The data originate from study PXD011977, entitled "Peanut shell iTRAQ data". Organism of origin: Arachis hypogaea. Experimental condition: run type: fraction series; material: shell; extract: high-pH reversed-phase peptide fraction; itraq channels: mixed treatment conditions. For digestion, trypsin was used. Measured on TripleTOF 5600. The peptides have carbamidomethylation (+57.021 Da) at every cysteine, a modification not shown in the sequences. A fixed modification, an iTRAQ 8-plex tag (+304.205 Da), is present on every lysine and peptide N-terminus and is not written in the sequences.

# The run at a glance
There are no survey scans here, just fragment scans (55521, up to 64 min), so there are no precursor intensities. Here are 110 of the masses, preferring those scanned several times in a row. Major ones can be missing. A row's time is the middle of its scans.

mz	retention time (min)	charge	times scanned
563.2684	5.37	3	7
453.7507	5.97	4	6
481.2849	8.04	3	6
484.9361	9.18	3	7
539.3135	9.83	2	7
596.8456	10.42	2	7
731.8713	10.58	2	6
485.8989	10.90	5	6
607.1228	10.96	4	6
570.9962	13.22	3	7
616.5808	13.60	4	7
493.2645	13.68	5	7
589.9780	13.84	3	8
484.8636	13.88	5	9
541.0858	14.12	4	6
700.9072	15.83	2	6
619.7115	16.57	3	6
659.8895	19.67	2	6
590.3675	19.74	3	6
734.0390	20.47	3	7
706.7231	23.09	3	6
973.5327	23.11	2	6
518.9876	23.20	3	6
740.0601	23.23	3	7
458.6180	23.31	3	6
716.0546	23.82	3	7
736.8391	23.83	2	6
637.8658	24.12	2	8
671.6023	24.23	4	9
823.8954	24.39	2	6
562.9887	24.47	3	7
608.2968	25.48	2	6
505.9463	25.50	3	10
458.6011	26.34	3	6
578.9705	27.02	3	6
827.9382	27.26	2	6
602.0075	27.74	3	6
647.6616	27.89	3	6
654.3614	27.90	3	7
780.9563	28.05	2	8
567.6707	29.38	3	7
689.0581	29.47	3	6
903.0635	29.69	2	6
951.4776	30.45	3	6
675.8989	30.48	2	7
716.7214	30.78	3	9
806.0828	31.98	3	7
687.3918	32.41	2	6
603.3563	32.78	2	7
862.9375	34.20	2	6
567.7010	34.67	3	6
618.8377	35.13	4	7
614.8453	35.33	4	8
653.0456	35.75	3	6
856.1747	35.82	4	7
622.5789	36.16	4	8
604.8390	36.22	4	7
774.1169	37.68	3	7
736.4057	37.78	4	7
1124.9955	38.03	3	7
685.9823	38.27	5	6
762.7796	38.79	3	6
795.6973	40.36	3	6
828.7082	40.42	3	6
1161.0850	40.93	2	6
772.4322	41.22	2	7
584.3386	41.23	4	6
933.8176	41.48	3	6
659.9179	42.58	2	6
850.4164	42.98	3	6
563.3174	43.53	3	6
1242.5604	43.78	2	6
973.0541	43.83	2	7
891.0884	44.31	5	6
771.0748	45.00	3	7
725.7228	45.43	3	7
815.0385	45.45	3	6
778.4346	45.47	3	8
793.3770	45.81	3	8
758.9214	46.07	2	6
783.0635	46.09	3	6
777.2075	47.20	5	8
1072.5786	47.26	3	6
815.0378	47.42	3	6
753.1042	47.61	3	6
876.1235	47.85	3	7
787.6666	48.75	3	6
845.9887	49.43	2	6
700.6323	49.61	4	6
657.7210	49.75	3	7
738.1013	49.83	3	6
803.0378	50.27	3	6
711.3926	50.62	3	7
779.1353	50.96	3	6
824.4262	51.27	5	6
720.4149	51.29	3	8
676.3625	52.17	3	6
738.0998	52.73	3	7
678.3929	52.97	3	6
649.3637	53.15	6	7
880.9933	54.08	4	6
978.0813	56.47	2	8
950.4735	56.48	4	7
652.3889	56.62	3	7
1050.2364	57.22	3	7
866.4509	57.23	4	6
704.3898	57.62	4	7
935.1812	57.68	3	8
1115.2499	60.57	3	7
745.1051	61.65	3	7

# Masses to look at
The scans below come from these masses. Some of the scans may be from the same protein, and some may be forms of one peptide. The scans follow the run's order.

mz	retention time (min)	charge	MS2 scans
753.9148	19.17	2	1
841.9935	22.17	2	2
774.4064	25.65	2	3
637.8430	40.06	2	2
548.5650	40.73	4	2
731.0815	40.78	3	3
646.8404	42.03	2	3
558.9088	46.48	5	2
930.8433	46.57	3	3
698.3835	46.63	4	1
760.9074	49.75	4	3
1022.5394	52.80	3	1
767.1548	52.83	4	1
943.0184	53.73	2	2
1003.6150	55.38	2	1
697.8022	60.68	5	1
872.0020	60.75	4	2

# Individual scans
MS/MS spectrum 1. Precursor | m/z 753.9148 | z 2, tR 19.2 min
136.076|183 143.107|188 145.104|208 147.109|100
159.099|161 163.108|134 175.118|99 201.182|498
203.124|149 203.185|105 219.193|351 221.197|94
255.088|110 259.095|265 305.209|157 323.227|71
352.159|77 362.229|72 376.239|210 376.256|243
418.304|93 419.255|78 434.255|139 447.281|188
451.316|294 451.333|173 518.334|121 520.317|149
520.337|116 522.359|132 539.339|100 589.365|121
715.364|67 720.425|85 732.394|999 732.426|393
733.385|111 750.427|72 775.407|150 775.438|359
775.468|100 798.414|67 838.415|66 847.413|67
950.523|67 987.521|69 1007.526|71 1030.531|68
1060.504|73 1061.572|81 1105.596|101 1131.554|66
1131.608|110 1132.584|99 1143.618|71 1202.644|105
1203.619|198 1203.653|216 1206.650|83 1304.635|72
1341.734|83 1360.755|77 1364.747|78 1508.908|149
Interpretation: AAAAADPDRVVF (confidence 0.99)
Marked peaks: 376.26: b1; 447.28: b2; 518.33: b3; 520.32: y4; 589.37: b4; 715.36: y6-NH3; 732.39: y6; 775.44: b6; 987.52: b8; 1131.61: y11; 1143.62: b9; 1341.73: b11

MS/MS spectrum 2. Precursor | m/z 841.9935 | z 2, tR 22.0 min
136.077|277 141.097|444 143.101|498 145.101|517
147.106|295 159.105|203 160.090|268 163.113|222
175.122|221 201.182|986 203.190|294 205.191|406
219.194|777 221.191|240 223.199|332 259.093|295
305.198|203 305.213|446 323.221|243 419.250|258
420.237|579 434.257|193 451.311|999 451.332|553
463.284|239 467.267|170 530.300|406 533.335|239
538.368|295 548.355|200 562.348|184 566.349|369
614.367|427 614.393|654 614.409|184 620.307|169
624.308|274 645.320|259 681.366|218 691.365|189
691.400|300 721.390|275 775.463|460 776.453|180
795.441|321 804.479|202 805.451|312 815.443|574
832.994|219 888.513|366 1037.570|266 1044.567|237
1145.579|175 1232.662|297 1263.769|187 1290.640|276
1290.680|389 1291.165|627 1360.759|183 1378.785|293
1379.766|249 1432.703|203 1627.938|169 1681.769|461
Interpretation: DLLELETNK (confidence 0.98)
Marked peaks: 420.24: b1; 451.31: y1; 775.46: b4; 795.44: y4; 832.99: parent-H2O²⁺; 888.51: b5; 1037.57: y6; 1232.66: b8; 1263.77: y8

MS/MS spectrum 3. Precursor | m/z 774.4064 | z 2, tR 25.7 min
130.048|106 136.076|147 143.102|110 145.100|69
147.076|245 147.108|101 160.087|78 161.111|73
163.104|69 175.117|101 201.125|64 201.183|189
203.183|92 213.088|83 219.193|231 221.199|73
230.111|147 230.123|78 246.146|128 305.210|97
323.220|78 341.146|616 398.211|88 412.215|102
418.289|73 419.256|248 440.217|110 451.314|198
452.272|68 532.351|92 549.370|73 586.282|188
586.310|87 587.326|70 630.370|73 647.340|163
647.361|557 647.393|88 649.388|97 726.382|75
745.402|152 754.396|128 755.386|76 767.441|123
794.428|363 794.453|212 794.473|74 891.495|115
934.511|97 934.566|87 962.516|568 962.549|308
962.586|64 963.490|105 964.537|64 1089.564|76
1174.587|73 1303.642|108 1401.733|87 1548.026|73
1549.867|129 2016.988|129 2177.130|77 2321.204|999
Interpretation: NLDFPAPDQVQ (confidence 0.99)
Marked peaks: 130.05: y1-NH3; 147.08: y1; 246.15: y2; 305.21: tag ion; 341.15: internal-PDQ; 419.26: b1; 586.28: y5; 647.36: b3; 794.43: b4; 891.50: b5; 962.52: b6; 1174.59: b8; 1401.73: b10

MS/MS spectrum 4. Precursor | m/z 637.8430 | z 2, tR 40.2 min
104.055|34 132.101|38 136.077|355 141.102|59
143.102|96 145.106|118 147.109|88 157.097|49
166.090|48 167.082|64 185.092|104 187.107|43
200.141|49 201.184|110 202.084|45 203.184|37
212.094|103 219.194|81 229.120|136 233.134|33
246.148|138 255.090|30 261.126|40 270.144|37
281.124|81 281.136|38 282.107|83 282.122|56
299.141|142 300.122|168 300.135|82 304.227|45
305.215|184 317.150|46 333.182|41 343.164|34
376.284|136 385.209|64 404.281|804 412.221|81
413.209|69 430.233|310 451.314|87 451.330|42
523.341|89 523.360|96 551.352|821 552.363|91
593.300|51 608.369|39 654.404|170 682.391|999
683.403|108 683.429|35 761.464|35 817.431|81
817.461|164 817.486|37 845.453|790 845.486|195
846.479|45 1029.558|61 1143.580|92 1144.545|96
Interpretation: VFMYPSNI (confidence 0.99)
Marked peaks: 104.06: imm. M; 132.10: y1; 136.08: imm. Y; 157.10: internal-PS-CO; 167.08: internal-PS-H2O; 185.09: internal-PS; 202.08: internal-SN; 229.12: y2-NH3; 246.15: y2; 261.13: internal-YP; 305.22: tag ion; 333.18: y3; 376.28: a1; 404.28: b1; 412.22: y4-H2O; 413.21: y4-NH3; 430.23: y4; 523.36: a2; 551.35: b2; 593.30: y5; 654.40: a3; 682.39: b3; 817.46: a4; 845.45: b4; 1029.56: b6; 1143.58: b7

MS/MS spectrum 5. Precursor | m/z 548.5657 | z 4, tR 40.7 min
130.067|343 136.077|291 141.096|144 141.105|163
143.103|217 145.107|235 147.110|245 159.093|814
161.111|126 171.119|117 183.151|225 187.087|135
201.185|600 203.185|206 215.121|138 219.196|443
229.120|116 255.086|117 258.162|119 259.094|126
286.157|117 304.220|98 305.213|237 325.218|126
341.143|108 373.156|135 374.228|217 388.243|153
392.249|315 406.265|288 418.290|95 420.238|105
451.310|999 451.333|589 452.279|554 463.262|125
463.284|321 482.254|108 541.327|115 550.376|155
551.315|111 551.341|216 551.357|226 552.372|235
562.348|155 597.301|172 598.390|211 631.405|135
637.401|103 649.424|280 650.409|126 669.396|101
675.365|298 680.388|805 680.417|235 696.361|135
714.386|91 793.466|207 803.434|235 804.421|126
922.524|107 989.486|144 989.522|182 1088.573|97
Interpretation: SAPDQWVMLPLPTK (confidence 0.99)
Marked peaks: 159.09: imm. W; 305.21: tag ion; 325.22: y3²⁺; 392.25: b1; 451.31: y1; 463.28: b2; 552.37: y2; 631.41: y3-H2O; 649.42: y3; 675.37: b4; 803.43: b5; 989.49: b6; 1088.57: b7

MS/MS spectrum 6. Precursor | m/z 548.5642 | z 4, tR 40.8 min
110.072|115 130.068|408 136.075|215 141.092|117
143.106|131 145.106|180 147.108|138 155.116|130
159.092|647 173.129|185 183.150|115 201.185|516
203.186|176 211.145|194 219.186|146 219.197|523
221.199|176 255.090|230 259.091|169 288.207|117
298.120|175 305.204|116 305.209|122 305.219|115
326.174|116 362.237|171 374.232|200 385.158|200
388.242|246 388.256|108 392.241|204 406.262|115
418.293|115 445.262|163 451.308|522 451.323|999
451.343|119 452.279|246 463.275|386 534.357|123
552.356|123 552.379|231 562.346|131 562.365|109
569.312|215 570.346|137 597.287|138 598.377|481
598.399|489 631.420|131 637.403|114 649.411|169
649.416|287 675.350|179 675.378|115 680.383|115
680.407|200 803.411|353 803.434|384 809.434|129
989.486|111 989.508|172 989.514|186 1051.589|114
Same precursor as scan 5 and at about the same time. The peaks in common include scan 5's b1, b2, b4, b6 and y3.
Interpretation: SAPDQWVMLPLPTK (confidence 0.99)
Marked peaks: 159.09: imm. W; 305.21: tag ion; 392.24: b1; 445.26: b2-H2O; 451.32: y1; 463.28: b2; 534.36: y2-H2O; 552.36: y2; 631.42: y3-H2O; 649.42: y3; 675.35: b4; 803.41: b5; 989.51: b6

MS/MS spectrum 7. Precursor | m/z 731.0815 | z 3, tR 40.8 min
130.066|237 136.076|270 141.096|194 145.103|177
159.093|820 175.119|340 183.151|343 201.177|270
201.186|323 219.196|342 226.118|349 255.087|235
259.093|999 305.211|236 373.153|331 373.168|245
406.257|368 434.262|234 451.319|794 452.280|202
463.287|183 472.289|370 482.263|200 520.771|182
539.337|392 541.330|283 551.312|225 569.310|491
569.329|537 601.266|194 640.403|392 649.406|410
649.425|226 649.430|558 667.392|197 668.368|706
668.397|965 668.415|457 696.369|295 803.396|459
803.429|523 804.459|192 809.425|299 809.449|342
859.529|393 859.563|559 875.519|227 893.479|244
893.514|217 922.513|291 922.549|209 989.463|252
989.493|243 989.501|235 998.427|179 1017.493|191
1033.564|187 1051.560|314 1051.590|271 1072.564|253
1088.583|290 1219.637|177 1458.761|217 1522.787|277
Same neutral mass as scan 6, in a different charge state and at about the same time. The peaks in common include scan 6's b2, b5, b6, y1 and y3.
Interpretation: SAPDQWVMLPLPTK (confidence 0.99)
Marked peaks: 159.09: imm. W; 451.32: y1; 463.29: b2; 649.43: y3; 803.43: b5; 859.56: y5; 989.50: b6; 1088.58: b7

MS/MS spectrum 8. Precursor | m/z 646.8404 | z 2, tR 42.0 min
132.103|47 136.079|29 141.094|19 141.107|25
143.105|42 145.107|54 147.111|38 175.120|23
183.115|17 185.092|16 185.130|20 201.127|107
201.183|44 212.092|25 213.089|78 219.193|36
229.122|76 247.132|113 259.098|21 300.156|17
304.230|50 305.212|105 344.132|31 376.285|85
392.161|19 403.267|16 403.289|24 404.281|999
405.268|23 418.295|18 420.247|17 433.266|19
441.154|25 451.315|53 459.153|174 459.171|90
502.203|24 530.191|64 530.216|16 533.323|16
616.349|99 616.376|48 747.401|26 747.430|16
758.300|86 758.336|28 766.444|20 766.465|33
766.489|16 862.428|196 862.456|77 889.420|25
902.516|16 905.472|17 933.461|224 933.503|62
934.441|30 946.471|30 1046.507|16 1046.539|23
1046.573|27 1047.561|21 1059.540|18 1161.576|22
Interpretation: VPDMDALDI (confidence 0.99)
Marked peaks: 132.10: y1; 185.13: internal-AL; 229.12: y2-H2O; 247.13: y2; 300.16: internal-DAL; 305.21: tag ion; 376.29: a1; 404.28: b1; 459.15: internal-PDMD; 530.19: internal-PDMDA; 616.35: b3; 747.40: b4; 862.43: b5; 905.47: a6; 933.46: b6; 1046.54: b7; 1161.58: b8

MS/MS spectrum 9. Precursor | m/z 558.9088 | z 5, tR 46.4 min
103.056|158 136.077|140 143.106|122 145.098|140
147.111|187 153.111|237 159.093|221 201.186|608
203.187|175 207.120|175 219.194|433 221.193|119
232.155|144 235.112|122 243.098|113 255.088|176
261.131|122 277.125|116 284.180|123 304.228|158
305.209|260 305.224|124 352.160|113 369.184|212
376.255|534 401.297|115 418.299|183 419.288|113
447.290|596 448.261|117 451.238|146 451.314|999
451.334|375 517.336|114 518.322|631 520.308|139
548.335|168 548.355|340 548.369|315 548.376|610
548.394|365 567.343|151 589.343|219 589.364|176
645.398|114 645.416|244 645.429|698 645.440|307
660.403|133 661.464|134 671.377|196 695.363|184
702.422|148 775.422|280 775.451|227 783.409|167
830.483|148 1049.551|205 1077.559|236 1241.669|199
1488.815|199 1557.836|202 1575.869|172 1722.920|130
Relative to scan 1, this peptide measures about 1283.69 Da heavier. The peaks in common include that scan's b1, b2, b3, b4 and b6.
Interpretation: AAAAADPDRVVFSFEFFPPK (confidence 0.99)
Marked peaks: 376.26: b1; 419.29: a2; 447.29: b2; 451.31: y1; 518.32: b3; 548.37: y2; 589.36: b4; 645.43: y3; 660.40: b5; 671.38: b11²⁺; 775.42: b6; 1488.82: b12; 1557.84: b13-H2O; 1575.87: b13; 1722.92: b14

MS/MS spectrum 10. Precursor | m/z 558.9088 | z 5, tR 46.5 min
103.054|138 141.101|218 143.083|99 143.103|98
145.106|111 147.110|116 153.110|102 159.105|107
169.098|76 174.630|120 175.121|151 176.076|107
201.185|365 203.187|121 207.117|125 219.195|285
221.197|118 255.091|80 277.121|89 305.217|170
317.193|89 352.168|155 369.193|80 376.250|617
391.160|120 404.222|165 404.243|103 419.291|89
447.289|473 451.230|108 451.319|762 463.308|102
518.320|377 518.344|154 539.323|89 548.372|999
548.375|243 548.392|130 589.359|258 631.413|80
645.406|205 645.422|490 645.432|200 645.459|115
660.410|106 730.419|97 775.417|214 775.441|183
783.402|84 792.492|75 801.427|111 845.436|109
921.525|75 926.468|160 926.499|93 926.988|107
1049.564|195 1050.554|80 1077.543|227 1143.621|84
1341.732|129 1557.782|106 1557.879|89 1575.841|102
The same precursor as scan 9 and at about the same time. Shared peaks include scan 9's b3, b4, b5, b6, b13, y1, y2 and y3.
Interpretation: AAAAADPDRVVFSFEFFPPK (confidence 0.99)
Marked peaks: 143.08: internal-AA; 376.25: b1; 419.29: a2; 447.29: b2; 451.32: y1; 518.32: b3; 548.37: y2; 589.36: b4; 645.42: y3; 660.41: b5; 775.42: b6; 792.49: y4; 926.47: b15²⁺; 1143.62: b9; 1341.73: b11; 1575.84: b13

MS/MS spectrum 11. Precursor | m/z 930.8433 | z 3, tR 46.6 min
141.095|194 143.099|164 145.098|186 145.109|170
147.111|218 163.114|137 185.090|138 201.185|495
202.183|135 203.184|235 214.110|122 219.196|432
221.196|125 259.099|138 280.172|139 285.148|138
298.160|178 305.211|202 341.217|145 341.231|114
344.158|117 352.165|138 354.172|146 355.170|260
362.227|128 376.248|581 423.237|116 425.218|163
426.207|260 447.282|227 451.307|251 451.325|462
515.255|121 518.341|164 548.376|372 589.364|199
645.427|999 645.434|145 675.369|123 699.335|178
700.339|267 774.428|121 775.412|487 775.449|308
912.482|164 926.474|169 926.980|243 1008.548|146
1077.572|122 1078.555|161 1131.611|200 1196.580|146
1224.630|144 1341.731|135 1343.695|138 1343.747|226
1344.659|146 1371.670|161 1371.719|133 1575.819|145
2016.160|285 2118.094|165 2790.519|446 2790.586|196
Same neutral mass as scan 9, in a different charge state and at about the same time. Recurring here: that scan's b1, b2, b4, b6, y1, y2 and y3.
Interpretation: AAAAADPDRVVFSFEFFPPK (confidence 0.99)
Marked peaks: 305.21: tag ion; 376.25: b1; 447.28: b2; 451.33: y1; 548.38: y2; 589.36: b4; 645.43: y3; 775.41: b6; 926.47: b15²⁺; 926.98: b15²⁺ M+1; 1008.55: y14²⁺; 1341.73: b11; 1575.82: b13

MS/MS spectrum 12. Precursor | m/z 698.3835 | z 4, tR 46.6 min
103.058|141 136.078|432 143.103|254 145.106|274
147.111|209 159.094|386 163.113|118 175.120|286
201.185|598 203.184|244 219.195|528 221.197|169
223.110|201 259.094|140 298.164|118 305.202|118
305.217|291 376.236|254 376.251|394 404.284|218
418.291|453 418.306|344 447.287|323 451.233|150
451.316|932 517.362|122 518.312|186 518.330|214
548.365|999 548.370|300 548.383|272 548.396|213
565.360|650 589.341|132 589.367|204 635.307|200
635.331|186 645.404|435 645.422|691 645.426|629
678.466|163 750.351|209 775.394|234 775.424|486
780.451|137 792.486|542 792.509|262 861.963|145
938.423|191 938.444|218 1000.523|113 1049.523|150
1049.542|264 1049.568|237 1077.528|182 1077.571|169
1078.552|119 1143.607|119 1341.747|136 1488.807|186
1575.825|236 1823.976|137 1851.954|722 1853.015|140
Same neutral mass as scan 9, at another charge and at about the same time. Recurring here: that scan's b2, b3, b4, b6, b12, y1, y2 and y3.
Interpretation: AAAAADPDRVVFSFEFFPPK (confidence 0.99)
Marked peaks: 376.25: b1; 447.29: b2; 451.32: y1; 518.33: b3; 548.37: y2; 589.37: b4; 645.42: y3; 775.42: b6; 792.49: y4; 861.96: b14²⁺; 1143.61: b9; 1341.75: b11; 1488.81: b12; 1575.83: b13; 1851.95: b15

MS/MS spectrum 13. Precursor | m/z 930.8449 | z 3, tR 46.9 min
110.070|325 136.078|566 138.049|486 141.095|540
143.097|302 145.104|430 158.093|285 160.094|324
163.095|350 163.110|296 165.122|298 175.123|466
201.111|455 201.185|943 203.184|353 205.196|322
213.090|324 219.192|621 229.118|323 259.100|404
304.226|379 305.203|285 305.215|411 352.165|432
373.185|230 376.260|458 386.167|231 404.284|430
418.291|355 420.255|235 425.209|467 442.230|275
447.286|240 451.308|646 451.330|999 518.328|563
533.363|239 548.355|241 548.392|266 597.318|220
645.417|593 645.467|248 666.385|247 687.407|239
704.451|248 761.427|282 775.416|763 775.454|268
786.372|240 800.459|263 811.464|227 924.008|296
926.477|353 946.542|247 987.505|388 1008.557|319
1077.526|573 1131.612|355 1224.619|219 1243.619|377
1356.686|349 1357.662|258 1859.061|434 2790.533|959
Same precursor as scan 11 and at about the same time. Shared peaks include scan 11's b2, b6, b15²⁺, y3 and y14²⁺.
Interpretation: AAAAADPDRVVFSFEFFPPK (confidence 0.90)
Marked peaks: 305.22: tag ion; 447.29: b2; 518.33: b3; 645.42: y3; 775.42: b6; 775.45: y4-NH3; 926.48: b15²⁺; 987.51: b8; 1008.56: y14²⁺

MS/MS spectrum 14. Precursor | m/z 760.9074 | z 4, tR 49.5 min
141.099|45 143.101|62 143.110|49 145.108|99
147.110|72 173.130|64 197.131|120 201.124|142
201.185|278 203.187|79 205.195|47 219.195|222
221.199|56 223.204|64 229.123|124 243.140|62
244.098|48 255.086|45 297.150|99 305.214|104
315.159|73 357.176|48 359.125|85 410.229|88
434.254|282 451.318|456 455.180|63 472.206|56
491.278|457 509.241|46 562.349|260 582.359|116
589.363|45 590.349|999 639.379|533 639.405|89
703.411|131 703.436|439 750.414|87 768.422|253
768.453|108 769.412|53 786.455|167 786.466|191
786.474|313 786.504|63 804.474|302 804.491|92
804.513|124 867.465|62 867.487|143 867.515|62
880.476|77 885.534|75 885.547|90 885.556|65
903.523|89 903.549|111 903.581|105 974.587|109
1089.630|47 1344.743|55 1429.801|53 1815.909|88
Interpretation: EGVITVADGNTLDNELEVVEGMK (confidence 0.99)
Marked peaks: 173.13: internal-TV-CO; 201.12: internal-TV; 305.21: tag ion; 357.18: internal-NEL; 434.25: b1; 451.32: y1; 472.21: internal-LDNE; 491.28: b2; 562.35: a3; 582.36: y2; 590.35: b3; 639.38: y3; 703.44: b4; 750.41: y4-H2O; 768.42: y4; 786.47: b5-H2O; 804.47: b5; 867.49: y5; 885.53: b6-H2O; 903.55: b6; 974.59: b7; 1089.63: b8; 1815.91: b15-NH3

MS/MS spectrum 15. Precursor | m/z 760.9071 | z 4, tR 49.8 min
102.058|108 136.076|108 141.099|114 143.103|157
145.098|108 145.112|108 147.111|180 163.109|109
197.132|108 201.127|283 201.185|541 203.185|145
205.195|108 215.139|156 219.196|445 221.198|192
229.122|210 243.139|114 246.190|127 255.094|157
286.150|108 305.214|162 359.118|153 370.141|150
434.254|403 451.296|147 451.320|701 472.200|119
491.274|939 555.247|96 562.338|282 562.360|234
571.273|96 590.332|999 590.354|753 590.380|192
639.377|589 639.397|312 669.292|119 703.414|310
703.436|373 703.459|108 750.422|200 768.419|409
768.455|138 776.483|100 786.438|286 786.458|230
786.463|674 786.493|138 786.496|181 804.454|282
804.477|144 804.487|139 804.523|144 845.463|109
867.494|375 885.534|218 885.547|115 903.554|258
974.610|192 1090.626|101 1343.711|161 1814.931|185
The same precursor as scan 14 and at about the same time. The peaks in common include that scan's b3, b4, b5, b6, y1, y3, y4 and y5.
Interpretation: EGVITVADGNTLDNELEVVEGMK (confidence 0.90)
Marked peaks: 215.14: internal-IT; 305.21: tag ion; 359.12: internal-DNE; 434.25: b1; 451.32: y1; 491.27: b2; 562.36: a3; 590.35: b3; 639.38: y3; 703.44: b4; 750.42: y4-H2O; 768.42: y4; 776.48: a5; 786.46: b5-H2O; 804.48: b5; 867.49: y5; 885.53: b6-H2O; 903.55: b6; 1343.71: b11-H2O; 1814.93: b15-H2O

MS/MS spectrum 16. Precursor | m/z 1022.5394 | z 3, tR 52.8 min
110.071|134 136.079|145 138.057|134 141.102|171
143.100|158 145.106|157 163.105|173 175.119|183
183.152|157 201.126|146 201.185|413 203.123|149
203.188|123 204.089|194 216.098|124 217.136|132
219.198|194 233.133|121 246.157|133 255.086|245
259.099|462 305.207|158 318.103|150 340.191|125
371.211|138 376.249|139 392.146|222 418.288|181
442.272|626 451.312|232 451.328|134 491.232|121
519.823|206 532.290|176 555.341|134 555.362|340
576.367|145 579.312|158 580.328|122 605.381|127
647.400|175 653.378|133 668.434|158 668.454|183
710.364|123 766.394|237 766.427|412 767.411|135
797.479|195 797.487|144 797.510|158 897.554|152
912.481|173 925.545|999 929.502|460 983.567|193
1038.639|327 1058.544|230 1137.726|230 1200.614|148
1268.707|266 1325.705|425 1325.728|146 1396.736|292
Interpretation: HLIEQLVSDDSQAGPLEYPFLYAR (confidence 0.99)
Marked peaks: 110.07: imm. H; 136.08: imm. Y; 175.12: y1; 246.16: y2; 340.19: internal-PLE; 442.27: b1; 519.82: b6²⁺; 555.36: b2; 668.43: b3; 766.43: y6; 797.48: b4; 897.55: a5; 912.48: y7-NH3; 925.55: b5; 929.50: y7; 1038.64: b6; 1058.54: y8; 1325.71: y11; 1396.74: y12

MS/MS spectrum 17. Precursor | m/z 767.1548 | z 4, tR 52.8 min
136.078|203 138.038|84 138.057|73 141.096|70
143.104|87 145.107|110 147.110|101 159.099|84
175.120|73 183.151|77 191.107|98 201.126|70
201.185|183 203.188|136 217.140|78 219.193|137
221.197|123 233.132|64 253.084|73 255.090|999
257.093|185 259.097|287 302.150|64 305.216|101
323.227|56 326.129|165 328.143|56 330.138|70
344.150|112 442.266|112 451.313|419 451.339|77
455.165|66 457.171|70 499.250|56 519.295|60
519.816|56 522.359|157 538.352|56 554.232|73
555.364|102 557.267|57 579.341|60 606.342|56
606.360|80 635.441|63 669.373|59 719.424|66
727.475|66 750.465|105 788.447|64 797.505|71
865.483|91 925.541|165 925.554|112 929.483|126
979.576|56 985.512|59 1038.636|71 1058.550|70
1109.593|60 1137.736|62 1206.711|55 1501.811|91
The same neutral mass as scan 16, at another charge and at about the same time. Recurring here: that scan's b1, b2, b5, b6, b6²⁺, y1, y7 and y8.
Interpretation: HLIEQLVSDDSQAGPLEYPFLYAR (confidence 0.90)
Marked peaks: 136.08: imm. Y; 175.12: y1; 305.22: tag ion; 442.27: b1; 519.82: b6²⁺; 555.36: b2; 669.37: y5; 925.54: b5; 929.48: y7; 1038.64: b6; 1058.55: y8; 1206.71: b8-H2O

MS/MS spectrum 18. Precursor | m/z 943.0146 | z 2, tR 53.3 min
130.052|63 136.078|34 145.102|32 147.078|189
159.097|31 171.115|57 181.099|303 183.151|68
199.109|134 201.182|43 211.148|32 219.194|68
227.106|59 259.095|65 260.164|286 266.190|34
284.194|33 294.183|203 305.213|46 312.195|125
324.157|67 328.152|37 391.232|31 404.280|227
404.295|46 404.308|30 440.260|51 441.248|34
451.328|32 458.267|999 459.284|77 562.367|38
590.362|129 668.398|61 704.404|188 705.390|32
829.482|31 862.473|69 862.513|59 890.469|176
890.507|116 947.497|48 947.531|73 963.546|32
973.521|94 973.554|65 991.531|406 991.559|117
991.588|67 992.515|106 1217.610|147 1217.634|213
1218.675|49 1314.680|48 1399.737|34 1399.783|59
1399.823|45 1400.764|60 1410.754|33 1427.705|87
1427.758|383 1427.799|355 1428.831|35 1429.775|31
Interpretation: VWNWTPEPIPTIQ (confidence 0.99)
Marked peaks: 130.05: y1-NH3; 147.08: y1; 181.10: internal-TP-H2O; 199.11: internal-TP; 260.16: y2; 305.21: tag ion; 324.16: internal-PEP; 328.15: internal-TPE; 404.28: b1; 458.27: y4; 562.37: a2; 590.36: b2; 668.40: y6; 704.40: b3; 890.47: b4; 973.52: b5-H2O; 991.53: b5; 1217.63: b7; 1314.68: b8; 1410.75: b9-NH3; 1427.76: b9

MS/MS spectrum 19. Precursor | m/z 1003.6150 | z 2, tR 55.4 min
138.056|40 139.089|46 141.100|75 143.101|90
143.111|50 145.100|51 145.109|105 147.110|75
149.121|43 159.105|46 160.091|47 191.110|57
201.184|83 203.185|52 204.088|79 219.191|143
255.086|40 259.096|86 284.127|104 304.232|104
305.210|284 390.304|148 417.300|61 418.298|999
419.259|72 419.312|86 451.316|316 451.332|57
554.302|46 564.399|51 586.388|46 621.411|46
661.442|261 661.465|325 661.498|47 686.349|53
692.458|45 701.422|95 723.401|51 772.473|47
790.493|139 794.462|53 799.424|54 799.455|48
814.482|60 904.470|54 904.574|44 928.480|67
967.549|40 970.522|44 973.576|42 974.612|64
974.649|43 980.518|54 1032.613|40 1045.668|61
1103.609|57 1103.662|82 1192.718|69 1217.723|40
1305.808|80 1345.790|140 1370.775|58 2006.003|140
Interpretation: IPADIFAALEPIK (confidence 0.99)
Marked peaks: 284.13: internal-PAD; 390.30: a1; 418.30: b1; 451.32: y1; 564.40: y2; 586.39: b3; 661.47: y3; 701.42: b4; 772.47: y4-H2O; 790.49: y4; 814.48: b5; 974.61: y6; 1032.61: b7; 1045.67: y7; 1103.66: b8; 1192.72: y8; 1305.81: y9; 1345.79: b10

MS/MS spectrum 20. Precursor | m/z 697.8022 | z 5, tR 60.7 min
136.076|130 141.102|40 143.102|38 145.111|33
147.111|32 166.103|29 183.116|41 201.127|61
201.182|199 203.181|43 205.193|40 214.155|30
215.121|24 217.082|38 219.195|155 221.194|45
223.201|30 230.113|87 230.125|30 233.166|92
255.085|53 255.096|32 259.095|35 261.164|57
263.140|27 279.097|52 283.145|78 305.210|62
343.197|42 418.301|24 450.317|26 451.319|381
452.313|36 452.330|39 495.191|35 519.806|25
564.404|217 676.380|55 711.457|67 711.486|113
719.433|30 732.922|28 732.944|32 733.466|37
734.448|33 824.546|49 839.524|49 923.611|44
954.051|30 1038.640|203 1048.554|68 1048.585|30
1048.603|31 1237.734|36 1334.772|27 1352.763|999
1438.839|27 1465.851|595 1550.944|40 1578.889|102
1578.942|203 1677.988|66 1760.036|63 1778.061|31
Interpretation: SKVDAGADLIVTQLFYDTDIFLK (confidence 0.99)
Marked peaks: 136.08: imm. Y; 217.08: internal-DT; 230.11: internal-TQ; 279.10: internal-YD; 305.21: tag ion; 343.20: internal-TQL; 451.32: y1; 564.40: y2; 711.46: y3; 824.55: b2; 923.61: b3; 954.05: b13²⁺; 1038.64: b4; 1237.73: b7; 1334.77: b8-H2O; 1352.76: b8; 1465.85: b9; 1550.94: a10; 1578.89: y10; 1578.94: b10; 1677.99: b11

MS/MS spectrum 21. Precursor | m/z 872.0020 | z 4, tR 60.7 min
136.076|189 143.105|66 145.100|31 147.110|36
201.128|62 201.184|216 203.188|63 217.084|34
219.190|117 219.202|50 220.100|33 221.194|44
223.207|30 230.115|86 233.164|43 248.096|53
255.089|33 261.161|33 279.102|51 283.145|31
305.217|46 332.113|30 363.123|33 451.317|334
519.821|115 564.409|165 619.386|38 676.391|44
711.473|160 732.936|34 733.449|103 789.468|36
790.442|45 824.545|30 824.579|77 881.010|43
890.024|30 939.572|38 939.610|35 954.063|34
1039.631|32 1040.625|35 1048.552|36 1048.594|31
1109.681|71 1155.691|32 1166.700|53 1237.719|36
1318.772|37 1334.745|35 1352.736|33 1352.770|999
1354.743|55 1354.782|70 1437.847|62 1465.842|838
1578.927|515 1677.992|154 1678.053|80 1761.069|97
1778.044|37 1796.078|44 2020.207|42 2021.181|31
Same neutral mass as scan 20, at another charge and at about the same time. Shared peaks include scan 20's b8, b9, b10, b11, b13²⁺, y1, y2 and y3.
Interpretation: SKVDAGADLIVTQLFYDTDIFLK (confidence 0.99)
Marked peaks: 136.08: imm. Y; 217.08: internal-DT; 230.12: internal-TQ; 233.16: internal-LF-CO; 261.16: internal-LF; 451.32: y1; 519.82: b4²⁺; 564.41: y2; 711.47: y3; 824.55: b2; 881.01: b12-H2O²⁺; 890.02: b12²⁺; 939.57: y5; 954.06: b13²⁺; 1040.63: y6; 1109.68: b5; 1166.70: b6; 1237.72: b7; 1334.75: b8-H2O; 1352.77: b8; 1437.85: a9; 1465.84: b9; 1578.93: b10; 1677.99: b11; 1761.07: b12-H2O; 2020.21: b14

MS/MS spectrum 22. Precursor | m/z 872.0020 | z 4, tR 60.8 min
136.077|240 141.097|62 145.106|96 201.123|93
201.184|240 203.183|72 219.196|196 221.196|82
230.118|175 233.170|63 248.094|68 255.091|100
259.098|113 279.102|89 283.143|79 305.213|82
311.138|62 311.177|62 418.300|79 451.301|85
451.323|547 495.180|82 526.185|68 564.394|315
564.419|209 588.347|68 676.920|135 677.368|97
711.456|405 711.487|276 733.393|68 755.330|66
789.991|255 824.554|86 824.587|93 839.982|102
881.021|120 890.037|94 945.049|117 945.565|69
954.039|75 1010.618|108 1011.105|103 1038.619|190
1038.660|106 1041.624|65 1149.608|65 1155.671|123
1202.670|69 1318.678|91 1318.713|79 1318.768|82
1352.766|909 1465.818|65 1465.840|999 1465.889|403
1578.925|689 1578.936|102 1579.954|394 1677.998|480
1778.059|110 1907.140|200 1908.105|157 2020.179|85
Same precursor as scan 21 and at about the same time. Recurring here: scan 21's b8, b9, b10, b11, b12²⁺, b14, y1 and y2.
Interpretation: SKVDAGADLIVTQLFYDTDIFLK (confidence 0.99)
Marked peaks: 136.08: imm. Y; 201.12: internal-VT; 283.14: internal-FY-CO; 305.21: tag ion; 311.14: internal-FY; 451.32: y1; 564.39: y2; 733.39: y9²⁺; 824.55: b2; 881.02: b12-H2O²⁺; 890.04: b12²⁺; 945.05: b13-H2O²⁺; 954.04: b13²⁺; 1010.62: b14²⁺; 1038.66: b4; 1155.67: y7; 1318.71: y8; 1352.77: b8; 1465.84: b9; 1578.94: b10; 1678.00: b11; 1907.14: b13; 2020.18: b14

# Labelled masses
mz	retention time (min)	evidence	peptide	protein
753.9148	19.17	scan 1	AAAAADPDRVVF	Methylenetetrahydrofolate reductase (A0A445ETR1)
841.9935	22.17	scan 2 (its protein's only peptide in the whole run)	DLLELETNK	GYF domain-containing protein (A0A444YSH4) (rests on one peptide)
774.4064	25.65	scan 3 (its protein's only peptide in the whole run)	NLDFPAPDQVQ	Secoisolariciresinol dehydrogenase (A0A445CMA2) (rests on one peptide)
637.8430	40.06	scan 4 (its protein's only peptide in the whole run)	VFMYPSNI	60S ribosomal protein (A0A444YD31) (rests on one peptide)
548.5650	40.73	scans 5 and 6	SAPDQWVMLPLPTK	Importin N-terminal domain-containing protein (A0A445CZU0)
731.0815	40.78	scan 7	SAPDQWVMLPLPTK	Importin N-terminal domain-containing protein (A0A445CZU0)
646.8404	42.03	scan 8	VPDMDALDI	Chaperonin CPN60-like 2 (A0A444XD96)
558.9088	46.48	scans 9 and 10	AAAAADPDRVVFSFEFFPPK	Methylenetetrahydrofolate reductase (A0A445ETR1)
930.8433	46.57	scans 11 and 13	AAAAADPDRVVFSFEFFPPK	Methylenetetrahydrofolate reductase (A0A445ETR1)
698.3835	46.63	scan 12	AAAAADPDRVVFSFEFFPPK	Methylenetetrahydrofolate reductase (A0A445ETR1)
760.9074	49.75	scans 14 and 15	EGVITVADGNTLDNELEVVEGMK	Chaperonin CPN60-like 2 (A0A444XD96)
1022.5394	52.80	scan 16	HLIEQLVSDDSQAGPLEYPFLYAR	Importin N-terminal domain-containing protein (A0A445CZU0)
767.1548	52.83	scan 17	HLIEQLVSDDSQAGPLEYPFLYAR	Importin N-terminal domain-containing protein (A0A445CZU0)
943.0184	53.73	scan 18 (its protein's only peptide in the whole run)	VWNWTPEPIPTIQ	C3H1-type domain-containing protein (A0A444YXW4) (rests on one peptide)
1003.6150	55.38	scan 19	IPADIFAALEPIK	Methylenetetrahydrofolate reductase (A0A445ETR1)
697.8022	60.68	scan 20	SKVDAGADLIVTQLFYDTDIFLK	Methylenetetrahydrofolate reductase (A0A445ETR1)
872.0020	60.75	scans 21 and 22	SKVDAGADLIVTQLFYDTDIFLK	Methylenetetrahydrofolate reductase (A0A445ETR1)

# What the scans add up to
- Scans 1, 9, 10, 11, 12, 13, 19, 20, 21 and 22: 4 peptides of Methylenetetrahydrofolate reductase (Ahy_A01g003736, A0A445ETR1). These scans cover residues 9-28, 183-205 and 243-255 of its 596 residues.
- Scans 5, 6, 7, 16 and 17: 2 peptides of Importin N-terminal domain-containing protein (Ahy_A05g022162, A0A445CZU0). These scans cover residues 465-488 and 885-898 of its 1026 residues.
- Scans 8, 14 and 15: 2 peptides of Chaperonin CPN60-like 2 (Ahy_B09g095227, A0A444XD96). These scans cover residues 202-224 and 566-574 of its 574 residues.